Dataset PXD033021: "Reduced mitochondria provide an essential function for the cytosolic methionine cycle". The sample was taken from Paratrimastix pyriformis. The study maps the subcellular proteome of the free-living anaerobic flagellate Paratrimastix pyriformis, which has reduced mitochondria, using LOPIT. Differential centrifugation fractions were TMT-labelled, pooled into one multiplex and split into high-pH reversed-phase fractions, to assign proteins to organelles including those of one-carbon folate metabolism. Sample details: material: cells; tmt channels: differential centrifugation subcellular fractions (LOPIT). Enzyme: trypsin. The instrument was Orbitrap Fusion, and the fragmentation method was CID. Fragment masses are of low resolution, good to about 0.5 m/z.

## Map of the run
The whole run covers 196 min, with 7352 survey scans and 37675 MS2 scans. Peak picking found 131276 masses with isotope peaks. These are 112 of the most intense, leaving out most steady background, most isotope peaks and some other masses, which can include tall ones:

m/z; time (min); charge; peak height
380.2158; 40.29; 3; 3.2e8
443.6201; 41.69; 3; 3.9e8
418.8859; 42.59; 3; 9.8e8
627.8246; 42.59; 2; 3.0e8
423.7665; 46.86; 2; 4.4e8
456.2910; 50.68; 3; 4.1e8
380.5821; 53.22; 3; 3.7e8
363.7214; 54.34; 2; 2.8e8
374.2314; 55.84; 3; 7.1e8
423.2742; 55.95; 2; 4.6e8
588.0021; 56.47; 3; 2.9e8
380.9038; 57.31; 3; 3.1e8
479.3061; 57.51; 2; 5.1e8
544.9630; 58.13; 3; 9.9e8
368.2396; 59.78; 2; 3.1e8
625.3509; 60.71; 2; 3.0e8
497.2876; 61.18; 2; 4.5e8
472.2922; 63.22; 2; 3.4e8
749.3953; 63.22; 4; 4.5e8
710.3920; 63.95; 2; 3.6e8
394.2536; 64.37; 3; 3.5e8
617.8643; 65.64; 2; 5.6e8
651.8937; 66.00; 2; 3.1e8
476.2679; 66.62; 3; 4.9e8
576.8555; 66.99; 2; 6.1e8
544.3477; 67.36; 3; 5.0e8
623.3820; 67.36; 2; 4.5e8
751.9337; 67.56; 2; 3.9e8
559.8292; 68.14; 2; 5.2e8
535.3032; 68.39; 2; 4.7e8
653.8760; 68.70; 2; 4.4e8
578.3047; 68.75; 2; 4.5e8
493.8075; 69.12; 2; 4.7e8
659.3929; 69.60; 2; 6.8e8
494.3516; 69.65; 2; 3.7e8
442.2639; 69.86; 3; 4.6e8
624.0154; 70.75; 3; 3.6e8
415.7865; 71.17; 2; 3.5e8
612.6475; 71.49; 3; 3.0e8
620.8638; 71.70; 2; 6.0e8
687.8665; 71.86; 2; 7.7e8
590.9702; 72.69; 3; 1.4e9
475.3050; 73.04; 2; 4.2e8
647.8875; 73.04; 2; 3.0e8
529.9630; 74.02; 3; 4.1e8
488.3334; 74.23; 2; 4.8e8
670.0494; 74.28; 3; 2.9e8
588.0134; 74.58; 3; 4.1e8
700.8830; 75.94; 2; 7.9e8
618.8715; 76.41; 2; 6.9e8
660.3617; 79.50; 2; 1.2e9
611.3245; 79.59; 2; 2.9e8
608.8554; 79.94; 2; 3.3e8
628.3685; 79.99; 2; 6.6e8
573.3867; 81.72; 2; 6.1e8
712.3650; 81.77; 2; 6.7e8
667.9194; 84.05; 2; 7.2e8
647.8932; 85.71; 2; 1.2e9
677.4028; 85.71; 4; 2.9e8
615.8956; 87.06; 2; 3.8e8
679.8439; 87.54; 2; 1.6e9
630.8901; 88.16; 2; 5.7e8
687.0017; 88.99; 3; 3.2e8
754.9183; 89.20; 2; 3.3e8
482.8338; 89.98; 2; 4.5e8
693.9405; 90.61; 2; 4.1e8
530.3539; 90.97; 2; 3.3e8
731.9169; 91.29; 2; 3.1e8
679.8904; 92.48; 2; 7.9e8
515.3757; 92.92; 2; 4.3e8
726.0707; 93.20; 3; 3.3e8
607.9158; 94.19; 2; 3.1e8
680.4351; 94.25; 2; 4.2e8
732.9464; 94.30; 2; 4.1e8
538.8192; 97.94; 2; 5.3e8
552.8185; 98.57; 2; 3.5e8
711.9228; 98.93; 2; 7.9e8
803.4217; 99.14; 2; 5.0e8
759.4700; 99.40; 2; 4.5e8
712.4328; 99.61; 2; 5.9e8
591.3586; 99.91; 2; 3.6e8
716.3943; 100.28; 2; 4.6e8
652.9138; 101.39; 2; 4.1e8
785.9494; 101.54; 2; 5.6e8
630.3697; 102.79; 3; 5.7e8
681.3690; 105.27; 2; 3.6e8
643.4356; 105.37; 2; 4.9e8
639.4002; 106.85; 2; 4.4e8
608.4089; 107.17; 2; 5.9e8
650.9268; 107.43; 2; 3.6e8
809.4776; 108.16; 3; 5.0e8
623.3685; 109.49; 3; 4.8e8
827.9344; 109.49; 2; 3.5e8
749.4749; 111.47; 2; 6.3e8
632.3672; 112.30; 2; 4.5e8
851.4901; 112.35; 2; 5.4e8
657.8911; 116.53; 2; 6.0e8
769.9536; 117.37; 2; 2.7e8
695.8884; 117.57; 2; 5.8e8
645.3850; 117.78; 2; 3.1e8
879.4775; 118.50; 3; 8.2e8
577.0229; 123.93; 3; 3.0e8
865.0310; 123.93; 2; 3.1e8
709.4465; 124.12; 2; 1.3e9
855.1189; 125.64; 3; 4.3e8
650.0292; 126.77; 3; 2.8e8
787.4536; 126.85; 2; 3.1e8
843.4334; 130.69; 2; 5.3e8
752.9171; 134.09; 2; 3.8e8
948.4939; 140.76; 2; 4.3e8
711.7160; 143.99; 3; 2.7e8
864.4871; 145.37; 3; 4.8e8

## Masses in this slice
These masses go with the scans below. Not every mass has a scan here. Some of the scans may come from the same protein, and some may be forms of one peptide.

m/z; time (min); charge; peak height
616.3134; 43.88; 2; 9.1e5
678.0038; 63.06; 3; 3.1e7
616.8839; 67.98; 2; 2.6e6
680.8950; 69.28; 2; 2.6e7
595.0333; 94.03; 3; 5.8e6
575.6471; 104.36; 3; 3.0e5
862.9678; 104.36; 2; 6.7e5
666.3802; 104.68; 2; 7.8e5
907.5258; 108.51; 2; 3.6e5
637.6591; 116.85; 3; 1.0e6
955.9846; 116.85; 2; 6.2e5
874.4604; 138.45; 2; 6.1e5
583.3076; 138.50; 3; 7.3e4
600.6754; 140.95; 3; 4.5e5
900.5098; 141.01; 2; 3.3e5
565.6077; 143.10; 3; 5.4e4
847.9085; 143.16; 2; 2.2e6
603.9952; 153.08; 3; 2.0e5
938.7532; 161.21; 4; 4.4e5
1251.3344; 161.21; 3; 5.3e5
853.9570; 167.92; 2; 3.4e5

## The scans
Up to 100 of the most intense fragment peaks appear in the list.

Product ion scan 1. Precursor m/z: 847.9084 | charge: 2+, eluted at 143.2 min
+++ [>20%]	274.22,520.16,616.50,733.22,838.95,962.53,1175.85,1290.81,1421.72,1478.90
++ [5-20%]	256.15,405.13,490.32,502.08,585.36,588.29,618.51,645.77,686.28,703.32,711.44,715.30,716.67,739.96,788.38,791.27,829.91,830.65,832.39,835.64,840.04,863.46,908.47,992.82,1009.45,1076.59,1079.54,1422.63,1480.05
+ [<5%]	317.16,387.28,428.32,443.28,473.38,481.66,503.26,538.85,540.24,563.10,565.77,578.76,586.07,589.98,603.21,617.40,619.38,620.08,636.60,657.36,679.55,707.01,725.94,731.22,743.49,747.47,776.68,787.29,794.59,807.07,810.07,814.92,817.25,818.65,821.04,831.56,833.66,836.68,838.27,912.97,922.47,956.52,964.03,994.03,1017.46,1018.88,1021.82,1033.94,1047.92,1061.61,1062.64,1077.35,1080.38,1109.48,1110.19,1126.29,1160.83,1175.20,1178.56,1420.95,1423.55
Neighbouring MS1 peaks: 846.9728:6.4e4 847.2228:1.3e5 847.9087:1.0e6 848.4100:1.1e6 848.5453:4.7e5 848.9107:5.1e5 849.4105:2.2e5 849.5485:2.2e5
Plausible peptides: {"(tmt)-SWLSC(cam)VNVDMGPT": "firm"}
Marked peaks:
256.15,y3-H2O
274.22,y3
317.16,b1
387.28,y4-H2O
405.13,y4
520.16,y5
588.29,a3
616.50,b3
617.40,b3 isotope
703.32,b4
715.30,y7-H2O
733.22,y7
832.39,y8
838.95,p-H2O++
863.46,b5
962.53,b6
1076.59,b7
1079.54,y10
1080.38,y10 isotope
1175.85,b8
1290.81,b9
1421.72,b10
1422.63,b10 isotope
1478.90,b11
1480.05,b11 isotope

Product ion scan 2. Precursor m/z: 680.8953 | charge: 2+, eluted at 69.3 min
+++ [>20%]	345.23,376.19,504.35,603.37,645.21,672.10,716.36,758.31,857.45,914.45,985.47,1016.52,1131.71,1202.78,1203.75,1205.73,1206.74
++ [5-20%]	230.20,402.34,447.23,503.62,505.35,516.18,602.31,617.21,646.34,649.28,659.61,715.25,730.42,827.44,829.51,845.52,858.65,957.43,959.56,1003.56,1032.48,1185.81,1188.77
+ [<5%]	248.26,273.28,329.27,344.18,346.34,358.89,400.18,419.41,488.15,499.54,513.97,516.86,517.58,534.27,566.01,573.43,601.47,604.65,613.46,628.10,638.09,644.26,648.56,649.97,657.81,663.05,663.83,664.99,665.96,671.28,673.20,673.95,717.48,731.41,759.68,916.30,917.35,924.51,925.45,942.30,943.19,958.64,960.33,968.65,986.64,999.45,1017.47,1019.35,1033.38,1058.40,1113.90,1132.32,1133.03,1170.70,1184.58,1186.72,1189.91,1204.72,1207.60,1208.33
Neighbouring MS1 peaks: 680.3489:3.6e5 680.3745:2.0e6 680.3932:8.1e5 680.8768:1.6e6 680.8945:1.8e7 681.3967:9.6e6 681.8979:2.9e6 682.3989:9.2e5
Plausible peptides: {"(tmt)-DGNELVGAK(tmt)": "firm"}
Marked peaks:
345.23,b1
376.19,y1
447.23,y2
488.15,a3
504.35,y3
505.35,y3 isotope
516.18,b3
603.37,y4
617.21,a4
645.21,b4
646.34,b4 isotope
672.10,p-H2O++
716.36,y5
717.48,y5 isotope
730.42,a5
758.31,b5
827.44,y6-H2O
845.52,y6
857.45,b6
858.65,b6 isotope
914.45,b7
959.56,y7
985.47,b8
986.64,b8 isotope
999.45,y8-NH3
1016.52,y8
1017.47,y8 isotope

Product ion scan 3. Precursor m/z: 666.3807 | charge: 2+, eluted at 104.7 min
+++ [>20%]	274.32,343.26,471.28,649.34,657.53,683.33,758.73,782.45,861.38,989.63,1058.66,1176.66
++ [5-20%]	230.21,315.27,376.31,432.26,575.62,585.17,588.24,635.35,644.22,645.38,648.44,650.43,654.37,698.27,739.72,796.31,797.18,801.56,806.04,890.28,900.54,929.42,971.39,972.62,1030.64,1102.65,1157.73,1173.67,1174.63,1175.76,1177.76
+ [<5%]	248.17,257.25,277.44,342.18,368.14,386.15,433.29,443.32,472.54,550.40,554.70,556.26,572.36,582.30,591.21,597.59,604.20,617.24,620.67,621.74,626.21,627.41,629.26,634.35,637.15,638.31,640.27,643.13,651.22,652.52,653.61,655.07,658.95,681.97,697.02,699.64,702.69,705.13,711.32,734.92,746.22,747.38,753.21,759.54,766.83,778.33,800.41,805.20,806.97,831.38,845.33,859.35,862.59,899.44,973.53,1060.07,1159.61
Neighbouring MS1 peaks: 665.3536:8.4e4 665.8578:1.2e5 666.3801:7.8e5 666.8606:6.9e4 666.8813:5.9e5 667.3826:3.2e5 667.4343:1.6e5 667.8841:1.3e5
Plausible peptides: {"(tmt)-LQPDVFEVR": "firm"}
Marked peaks:
274.32,y2
315.27,a1
343.26,b1
386.15,y3-NH3
443.32,a2
471.28,b2
649.34,y5
650.43,y5 isotope
657.53,p-H2O++
683.33,b4
747.38,y6-NH3
782.45,b5
861.38,y7
929.42,b6
989.63,y8
1058.66,b7
1157.73,b8

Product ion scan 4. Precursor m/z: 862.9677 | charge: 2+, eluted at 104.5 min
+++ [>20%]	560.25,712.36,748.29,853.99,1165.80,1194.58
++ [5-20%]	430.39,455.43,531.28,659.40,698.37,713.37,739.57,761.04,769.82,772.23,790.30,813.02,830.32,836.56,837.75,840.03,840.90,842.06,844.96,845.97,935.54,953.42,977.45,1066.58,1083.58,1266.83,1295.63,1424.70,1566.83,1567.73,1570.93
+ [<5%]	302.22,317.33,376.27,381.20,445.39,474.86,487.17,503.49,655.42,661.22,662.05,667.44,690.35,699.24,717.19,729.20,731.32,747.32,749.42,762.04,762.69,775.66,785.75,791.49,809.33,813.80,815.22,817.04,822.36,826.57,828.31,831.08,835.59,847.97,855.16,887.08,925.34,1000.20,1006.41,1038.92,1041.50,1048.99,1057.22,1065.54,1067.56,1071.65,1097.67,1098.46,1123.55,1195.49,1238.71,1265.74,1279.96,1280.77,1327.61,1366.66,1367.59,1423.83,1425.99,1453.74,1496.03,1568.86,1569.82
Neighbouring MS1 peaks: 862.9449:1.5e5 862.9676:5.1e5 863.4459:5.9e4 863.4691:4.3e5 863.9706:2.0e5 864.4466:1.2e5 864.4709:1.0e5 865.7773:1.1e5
Plausible peptides: {"(tmt)-AGSDTEYIK(tmt)PW": "firm"}
Marked peaks:
302.22,y2
445.39,b3
560.25,b4
659.40,y3
712.36,b9++
761.04,b10++
790.30,b6
791.49,b6 isotope
853.99,p-H2O++
935.54,y5
953.42,b7
1066.58,b8
1067.56,b8 isotope
1165.80,y7
1423.83,b9
1424.70,y10

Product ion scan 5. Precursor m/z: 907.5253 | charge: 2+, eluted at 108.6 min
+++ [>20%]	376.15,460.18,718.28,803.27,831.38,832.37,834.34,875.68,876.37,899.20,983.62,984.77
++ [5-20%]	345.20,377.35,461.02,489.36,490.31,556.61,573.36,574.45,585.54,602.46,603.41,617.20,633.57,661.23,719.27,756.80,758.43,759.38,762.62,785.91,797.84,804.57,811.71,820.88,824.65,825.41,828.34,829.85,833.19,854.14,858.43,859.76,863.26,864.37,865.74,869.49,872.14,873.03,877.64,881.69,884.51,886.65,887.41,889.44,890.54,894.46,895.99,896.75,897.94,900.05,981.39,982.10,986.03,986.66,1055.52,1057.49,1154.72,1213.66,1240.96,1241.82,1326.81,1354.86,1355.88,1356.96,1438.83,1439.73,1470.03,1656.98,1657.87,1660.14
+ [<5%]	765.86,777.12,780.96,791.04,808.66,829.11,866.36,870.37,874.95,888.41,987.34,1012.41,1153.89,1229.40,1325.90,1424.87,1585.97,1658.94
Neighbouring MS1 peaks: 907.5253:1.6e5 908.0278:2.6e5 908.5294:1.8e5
Plausible peptides: {"(tmt)-DDNSGIPQGVLLK(tmt)": "firm"}
Marked peaks:
345.20,b1
376.15,y1
460.18,b2
461.02,b2 isotope
489.36,y2
602.46,y3
661.23,b4
718.28,b5
719.27,b5 isotope
758.43,y5
759.38,y5 isotope
831.38,b6
832.37,b6 isotope
869.49,y6-NH3
870.37,y6-NH3 isotope
886.65,y6
983.62,y7
1354.86,y11
1438.83,b12

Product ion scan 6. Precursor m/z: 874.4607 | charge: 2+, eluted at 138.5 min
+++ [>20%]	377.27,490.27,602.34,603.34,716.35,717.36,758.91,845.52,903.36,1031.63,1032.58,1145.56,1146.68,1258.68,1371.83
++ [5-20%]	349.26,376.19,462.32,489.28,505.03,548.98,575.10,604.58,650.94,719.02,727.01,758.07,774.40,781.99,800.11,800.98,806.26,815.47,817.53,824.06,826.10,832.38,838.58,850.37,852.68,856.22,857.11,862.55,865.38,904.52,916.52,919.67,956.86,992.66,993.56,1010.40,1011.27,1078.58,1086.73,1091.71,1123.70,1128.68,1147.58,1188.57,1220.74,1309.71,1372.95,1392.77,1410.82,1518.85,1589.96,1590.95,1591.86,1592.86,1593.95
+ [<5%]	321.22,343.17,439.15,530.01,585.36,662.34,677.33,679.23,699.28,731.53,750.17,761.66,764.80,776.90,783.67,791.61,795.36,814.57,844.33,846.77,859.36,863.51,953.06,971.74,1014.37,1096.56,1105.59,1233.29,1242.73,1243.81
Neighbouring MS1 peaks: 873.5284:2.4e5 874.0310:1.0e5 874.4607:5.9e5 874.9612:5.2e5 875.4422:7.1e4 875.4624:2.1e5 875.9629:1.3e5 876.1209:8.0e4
Plausible peptides: {"(tmt)-FLLLEADDYTYR": "firm"}
Marked peaks:
321.22,y2-NH3
349.26,a1
377.27,b1
439.15,y3
462.32,a2
490.27,b2
602.34,y4
699.28,y5-H2O
716.35,b4
717.36,y5
815.47,y6-NH3
817.53,a5
832.38,y6
845.52,b5
865.38,p-H2O++
903.36,y7
904.52,y7 isotope
916.52,b6
1014.37,y8-H2O
1031.63,b7
1128.68,b8-H2O
1145.56,y9
1146.68,b8
1147.58,b8 isotope
1258.68,y10
1309.71,b9
1371.83,y11
1372.95,y11 isotope
1392.77,b10-H2O
1410.82,b10

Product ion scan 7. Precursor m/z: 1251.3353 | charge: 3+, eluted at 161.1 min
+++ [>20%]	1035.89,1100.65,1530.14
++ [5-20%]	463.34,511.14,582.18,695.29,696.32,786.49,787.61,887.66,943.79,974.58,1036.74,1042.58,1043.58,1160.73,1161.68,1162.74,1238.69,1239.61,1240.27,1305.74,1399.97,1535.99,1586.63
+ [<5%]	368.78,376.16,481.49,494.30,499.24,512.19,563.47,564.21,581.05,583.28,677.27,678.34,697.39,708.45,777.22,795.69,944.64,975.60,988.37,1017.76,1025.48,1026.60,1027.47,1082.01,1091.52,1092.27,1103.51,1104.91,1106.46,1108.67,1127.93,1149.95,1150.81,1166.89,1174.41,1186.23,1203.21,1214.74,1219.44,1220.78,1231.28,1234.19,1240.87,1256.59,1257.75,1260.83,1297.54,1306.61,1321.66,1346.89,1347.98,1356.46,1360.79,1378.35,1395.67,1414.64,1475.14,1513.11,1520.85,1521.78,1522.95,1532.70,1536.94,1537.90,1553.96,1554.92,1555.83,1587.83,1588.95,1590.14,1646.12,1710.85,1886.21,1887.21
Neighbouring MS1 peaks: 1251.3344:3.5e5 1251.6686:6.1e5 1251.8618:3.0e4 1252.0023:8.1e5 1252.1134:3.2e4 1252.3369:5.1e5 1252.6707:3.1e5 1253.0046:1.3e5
Plausible peptides: {"(ac)-ATPQAALPYSTIPTVEPSPSINQSVGESTPLISK(tmt)": "firm"}
Marked peaks:
376.16,y1
463.34,y2
494.30,b5-NH3
511.14,b5
564.21,b6-H2O
582.18,b6
583.28,b6 isotope
695.29,b7
786.49,y5
787.61,y5 isotope
887.66,y6
943.79,y16++
974.58,y7
975.60,y7 isotope
1025.48,b10-NH3
1035.89,y18++
1042.58,b10
1043.58,b10 isotope
1103.51,y8
1160.73,y9
1161.68,y9 isotope
1256.59,b12
1535.99,b15-H2O
1536.94,b15-H2O isotope
1553.96,b15
1554.92,b15 isotope
1886.21,y16
1887.21,y16 isotope

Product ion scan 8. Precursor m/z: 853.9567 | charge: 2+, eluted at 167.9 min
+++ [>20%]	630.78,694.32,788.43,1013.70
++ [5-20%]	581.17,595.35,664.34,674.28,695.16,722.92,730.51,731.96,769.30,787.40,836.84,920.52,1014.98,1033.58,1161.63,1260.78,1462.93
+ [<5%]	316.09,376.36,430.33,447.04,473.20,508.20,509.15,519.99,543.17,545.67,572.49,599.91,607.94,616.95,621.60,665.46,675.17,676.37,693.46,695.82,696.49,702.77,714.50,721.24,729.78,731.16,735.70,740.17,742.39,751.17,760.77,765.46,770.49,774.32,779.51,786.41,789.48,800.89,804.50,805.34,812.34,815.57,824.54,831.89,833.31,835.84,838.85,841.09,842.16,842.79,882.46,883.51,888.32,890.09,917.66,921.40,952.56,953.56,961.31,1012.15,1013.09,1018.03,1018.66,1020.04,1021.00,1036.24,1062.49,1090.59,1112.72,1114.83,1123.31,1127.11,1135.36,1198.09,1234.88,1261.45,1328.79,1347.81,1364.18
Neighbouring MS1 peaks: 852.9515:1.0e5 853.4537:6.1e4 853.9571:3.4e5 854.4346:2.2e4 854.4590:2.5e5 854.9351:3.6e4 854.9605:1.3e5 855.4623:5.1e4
Plausible peptides: {"(tmt)-DSYVPELGAVSDIL": "firm"}
Marked peaks:
595.35,b3
674.28,y7
675.17,y7 isotope
694.32,b4
695.16,b4 isotope
769.30,y8-H2O
770.49,y8-H2O isotope
787.40,y8
920.52,b6
921.40,b6 isotope
1013.70,y10
1033.58,b7
1090.59,b8
1112.72,y11
1161.63,b9
1260.78,b10
1462.93,b12

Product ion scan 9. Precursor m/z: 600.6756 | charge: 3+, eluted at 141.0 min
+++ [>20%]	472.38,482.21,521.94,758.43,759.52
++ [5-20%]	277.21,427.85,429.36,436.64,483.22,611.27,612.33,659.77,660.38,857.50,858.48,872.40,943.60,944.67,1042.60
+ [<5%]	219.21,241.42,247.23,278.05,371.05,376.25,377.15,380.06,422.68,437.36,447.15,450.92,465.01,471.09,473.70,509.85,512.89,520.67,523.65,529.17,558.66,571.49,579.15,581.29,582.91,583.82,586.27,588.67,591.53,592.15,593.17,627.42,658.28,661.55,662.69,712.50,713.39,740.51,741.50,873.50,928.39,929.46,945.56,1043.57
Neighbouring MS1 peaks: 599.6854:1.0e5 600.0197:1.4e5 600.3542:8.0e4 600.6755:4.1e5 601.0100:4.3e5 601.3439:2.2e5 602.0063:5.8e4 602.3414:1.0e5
Plausible peptides: {"(tmt)-LADETLAVFEPPLR": "firm"}
Marked peaks:
429.36,y7++
436.64,b6++
465.01,y8++
472.38,b7++
482.21,y4
483.22,y4 isotope
611.27,y5
612.33,y5 isotope
658.28,b4
659.77,b10++
758.43,y6
857.50,y7
858.48,y7 isotope
872.40,b6
873.50,b6 isotope
928.39,y8
929.46,y8 isotope
943.60,b7
944.67,b7 isotope
1042.60,b8
1043.57,b8 isotope

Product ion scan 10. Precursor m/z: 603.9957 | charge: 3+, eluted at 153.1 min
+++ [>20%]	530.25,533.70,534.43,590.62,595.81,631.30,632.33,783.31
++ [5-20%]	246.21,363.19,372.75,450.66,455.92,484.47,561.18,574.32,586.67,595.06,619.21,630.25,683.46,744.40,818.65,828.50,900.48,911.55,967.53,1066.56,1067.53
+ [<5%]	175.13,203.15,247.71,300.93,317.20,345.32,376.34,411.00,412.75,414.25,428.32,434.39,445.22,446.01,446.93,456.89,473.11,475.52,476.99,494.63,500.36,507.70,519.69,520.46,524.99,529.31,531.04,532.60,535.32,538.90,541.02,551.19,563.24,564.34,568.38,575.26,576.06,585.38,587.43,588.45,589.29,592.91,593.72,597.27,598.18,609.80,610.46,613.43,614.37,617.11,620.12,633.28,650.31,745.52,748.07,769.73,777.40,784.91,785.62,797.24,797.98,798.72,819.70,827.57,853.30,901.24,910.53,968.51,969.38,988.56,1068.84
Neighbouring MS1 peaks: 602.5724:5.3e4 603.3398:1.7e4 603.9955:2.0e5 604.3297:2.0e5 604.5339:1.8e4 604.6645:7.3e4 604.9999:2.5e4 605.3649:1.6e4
Plausible peptides: {"(tmt)-DFASFLGVLGEQAAR": "firm"}
Marked peaks:
246.21,y2
372.75,y7++
445.22,y4
450.66,y9++
484.47,b7++
533.70,b8++
563.24,b3
574.32,y5
575.26,y5 isotope
590.62,b9++
619.21,b10++
631.30,y6
650.31,b4
683.46,b11++
744.40,y7
745.52,y7 isotope
783.31,b13++
818.65,b14++
900.48,y9
910.53,b6
967.53,b7
968.51,b7 isotope
1066.56,b8

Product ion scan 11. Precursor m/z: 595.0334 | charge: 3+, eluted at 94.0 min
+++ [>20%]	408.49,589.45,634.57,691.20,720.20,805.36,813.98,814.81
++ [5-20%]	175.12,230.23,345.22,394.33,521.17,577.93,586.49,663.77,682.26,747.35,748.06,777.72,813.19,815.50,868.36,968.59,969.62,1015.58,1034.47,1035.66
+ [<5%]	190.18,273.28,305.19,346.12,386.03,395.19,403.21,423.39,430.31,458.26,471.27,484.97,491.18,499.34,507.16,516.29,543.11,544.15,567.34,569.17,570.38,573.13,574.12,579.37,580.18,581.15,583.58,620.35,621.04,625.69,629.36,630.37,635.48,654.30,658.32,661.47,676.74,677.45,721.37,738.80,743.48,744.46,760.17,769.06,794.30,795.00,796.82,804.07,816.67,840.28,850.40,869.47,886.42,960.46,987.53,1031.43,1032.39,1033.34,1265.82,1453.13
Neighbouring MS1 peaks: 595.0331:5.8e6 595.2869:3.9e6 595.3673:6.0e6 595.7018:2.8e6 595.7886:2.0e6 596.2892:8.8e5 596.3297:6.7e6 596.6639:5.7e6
Plausible peptides: {"(tmt)-DLK(tmt)PQNLLIDR": "firm"}
Marked peaks:
175.12,y1
345.22,b1
408.49,b3++
458.26,b2
516.29,y4
521.17,b5++
577.93,b6++
589.45,p-H2O+++
634.57,b7++
663.77,y9++
691.20,b8++
720.20,y10++
743.48,y6
747.35,b9++
805.36,b10++
815.50,b3
816.67,b3 isotope
968.59,y8

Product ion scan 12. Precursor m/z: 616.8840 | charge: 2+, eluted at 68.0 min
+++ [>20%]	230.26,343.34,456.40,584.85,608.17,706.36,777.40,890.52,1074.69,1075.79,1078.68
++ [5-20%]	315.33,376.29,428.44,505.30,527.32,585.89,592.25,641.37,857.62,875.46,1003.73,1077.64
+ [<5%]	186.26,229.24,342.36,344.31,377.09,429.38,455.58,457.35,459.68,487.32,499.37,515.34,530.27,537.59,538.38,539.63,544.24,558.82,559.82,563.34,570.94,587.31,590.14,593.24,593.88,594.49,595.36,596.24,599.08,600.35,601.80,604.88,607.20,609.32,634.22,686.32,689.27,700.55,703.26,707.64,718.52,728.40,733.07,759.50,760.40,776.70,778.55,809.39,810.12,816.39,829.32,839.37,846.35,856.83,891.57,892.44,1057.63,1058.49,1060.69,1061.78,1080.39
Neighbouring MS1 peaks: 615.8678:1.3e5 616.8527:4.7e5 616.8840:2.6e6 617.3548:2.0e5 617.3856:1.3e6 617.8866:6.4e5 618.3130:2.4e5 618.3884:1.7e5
Plausible peptides: {"(tmt)-LIANSEK(tmt)": "firm"}
Marked peaks:
315.33,a1
343.34,b1
376.29,y1
377.09,y1 isotope
428.44,a2
456.40,b2
457.35,b2 isotope
505.30,y2
527.32,b3
592.25,y3
593.24,y3 isotope
608.17,p-H2O++
641.37,b4
689.27,y4-NH3
706.36,y4
728.40,b5
777.40,y5
778.55,y5 isotope
857.62,b6
890.52,y6
891.57,y6 isotope

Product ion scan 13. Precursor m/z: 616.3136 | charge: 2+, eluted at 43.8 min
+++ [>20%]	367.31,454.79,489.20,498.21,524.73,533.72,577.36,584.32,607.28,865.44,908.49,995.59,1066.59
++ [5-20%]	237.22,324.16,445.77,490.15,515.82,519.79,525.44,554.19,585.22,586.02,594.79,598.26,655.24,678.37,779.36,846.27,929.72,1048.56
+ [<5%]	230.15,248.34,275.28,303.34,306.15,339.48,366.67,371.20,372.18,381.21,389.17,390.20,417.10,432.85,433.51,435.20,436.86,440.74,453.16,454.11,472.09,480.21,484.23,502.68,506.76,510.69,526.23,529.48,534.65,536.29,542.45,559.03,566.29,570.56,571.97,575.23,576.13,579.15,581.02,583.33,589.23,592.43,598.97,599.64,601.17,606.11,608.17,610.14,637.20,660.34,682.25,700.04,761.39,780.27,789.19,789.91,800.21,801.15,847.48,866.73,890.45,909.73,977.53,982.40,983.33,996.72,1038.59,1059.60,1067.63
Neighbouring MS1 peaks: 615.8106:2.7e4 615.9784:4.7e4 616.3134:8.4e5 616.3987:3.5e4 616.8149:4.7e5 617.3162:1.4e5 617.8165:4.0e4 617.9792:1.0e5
Plausible peptides: unknown

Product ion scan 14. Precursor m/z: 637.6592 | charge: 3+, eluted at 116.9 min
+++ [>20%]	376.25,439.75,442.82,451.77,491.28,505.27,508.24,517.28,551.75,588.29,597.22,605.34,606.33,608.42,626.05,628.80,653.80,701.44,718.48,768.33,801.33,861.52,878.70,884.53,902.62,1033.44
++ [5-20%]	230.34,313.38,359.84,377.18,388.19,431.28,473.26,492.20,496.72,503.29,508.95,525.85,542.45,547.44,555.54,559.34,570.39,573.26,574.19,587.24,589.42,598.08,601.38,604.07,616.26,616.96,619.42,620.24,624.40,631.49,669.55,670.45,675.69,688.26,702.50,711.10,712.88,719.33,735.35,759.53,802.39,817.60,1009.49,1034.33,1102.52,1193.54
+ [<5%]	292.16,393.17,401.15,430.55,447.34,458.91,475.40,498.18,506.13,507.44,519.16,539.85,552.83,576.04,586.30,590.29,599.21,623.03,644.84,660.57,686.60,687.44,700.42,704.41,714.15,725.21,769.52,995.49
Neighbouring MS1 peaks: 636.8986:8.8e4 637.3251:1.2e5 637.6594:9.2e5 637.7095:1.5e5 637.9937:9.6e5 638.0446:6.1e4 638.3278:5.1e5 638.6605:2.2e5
Plausible peptides: {"(tmt)-DDIDLTMC(cam)LNDK(tmt)": "firm"}
Marked peaks:
359.84,y4++
376.25,y1
377.18,y1 isotope
439.75,y5++
442.82,b6-H2O++
451.77,b6++
473.26,y2-H2O
491.28,y2
492.20,y2 isotope
505.27,y6++
508.24,b7-H2O++
517.28,b7++
573.26,b3
588.29,b8-H2O++ or y3-NH3
597.22,b8++
605.34,y3
606.33,y3 isotope
653.80,b9++
688.26,b4
700.42,y4-H2O
701.44,y4-NH3
702.50,y4-NH3 isotope
718.48,y4
719.33,y4 isotope
759.53,b11-H2O++
768.33,b11++
801.33,b5
802.39,b5 isotope
861.52,y5-NH3
878.70,y5
884.53,b6-H2O
902.62,b6
1009.49,y6
1033.44,b7
1034.33,b7 isotope
1193.54,b8

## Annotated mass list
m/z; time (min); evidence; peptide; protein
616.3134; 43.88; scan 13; unlabelled; -
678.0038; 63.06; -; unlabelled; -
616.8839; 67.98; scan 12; (tmt)-LIANSEK(tmt); Uncharacterized protein (A0ABQ8UVE5)
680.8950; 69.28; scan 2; (tmt)-DGNELVGAK(tmt); Uncharacterized protein (A0ABQ8UVE5)
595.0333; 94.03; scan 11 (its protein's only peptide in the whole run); (tmt)-DLK(tmt)PQNLLIDR; cyclin-dependent kinase (A0ABQ8UK80) (rests on one peptide)
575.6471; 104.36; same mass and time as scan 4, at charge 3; (tmt)-AGSDTEYIK(tmt)PW; Flagellar protofilament ribbon protein rib74 (A0ABQ8UEV6)
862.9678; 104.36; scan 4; (tmt)-AGSDTEYIK(tmt)PW; Flagellar protofilament ribbon protein rib74 (A0ABQ8UEV6)
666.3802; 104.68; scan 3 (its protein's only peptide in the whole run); (tmt)-LQPDVFEVR; Crp/Fnr family transcriptional regulator (A0ABQ8URL4) (rests on one peptide)
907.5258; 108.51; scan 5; (tmt)-DDNSGIPQGVLLK(tmt); Flagellar protofilament ribbon protein rib74 (A0ABQ8UEV6)
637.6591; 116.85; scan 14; (tmt)-DDIDLTMC(cam)LNDK(tmt); Hect e3 ubiquitin (A0ABQ8UT78)
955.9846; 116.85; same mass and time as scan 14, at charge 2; (tmt)-DDIDLTMC(cam)LNDK(tmt); Hect e3 ubiquitin (A0ABQ8UT78)
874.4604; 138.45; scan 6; (tmt)-FLLLEADDYTYR; Flagellar protofilament ribbon protein rib74 (A0ABQ8UEV6)
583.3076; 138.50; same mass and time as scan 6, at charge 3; (tmt)-FLLLEADDYTYR; Flagellar protofilament ribbon protein rib74 (A0ABQ8UEV6)
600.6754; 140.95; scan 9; (tmt)-LADETLAVFEPPLR; Flagellar protofilament ribbon protein rib74 (A0ABQ8UEV6)
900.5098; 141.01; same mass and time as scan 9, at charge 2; (tmt)-LADETLAVFEPPLR; Flagellar protofilament ribbon protein rib74 (A0ABQ8UEV6)
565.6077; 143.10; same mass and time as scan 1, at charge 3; (tmt)-SWLSC(cam)VNVDMGPT; Hect e3 ubiquitin (A0ABQ8UT78)
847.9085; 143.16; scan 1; (tmt)-SWLSC(cam)VNVDMGPT; Hect e3 ubiquitin (A0ABQ8UT78)
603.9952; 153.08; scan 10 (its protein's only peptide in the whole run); (tmt)-DFASFLGVLGEQAAR; Thioredoxin domain-containing protein (A0ABQ8UNB3) (rests on one peptide)
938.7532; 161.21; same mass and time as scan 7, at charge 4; (ac)-ATPQAALPYSTIPTVEPSPSINQSVGESTPLISK(tmt); Hect e3 ubiquitin (A0ABQ8UT78)
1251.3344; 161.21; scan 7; (ac)-ATPQAALPYSTIPTVEPSPSINQSVGESTPLISK(tmt); Hect e3 ubiquitin (A0ABQ8UT78)
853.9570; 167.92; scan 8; (tmt)-DSYVPELGAVSDIL; Uncharacterized protein (A0ABQ8UVE5)

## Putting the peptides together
- Scans 1, 7 and 14: 3 peptides of Hect e3 ubiquitin (PAPYR_3196, A0ABQ8UT78). These scans cover residues 2-35, 420-432 and 458-469 of its 632 residues.
- Scans 2, 8 and 12: 3 peptides of Uncharacterized protein (PAPYR_2958, A0ABQ8UVE5). These scans cover residues 197-210, 379-385 and 483-491 of its 502 residues.
- Scans 4, 5, 6 and 9: 4 peptides of Flagellar protofilament ribbon protein rib74 (PAPYR_6646, A0ABQ8UEV6). These scans cover residues 131-143, 407-420, 438-448 and 463-474 of its 622 residues.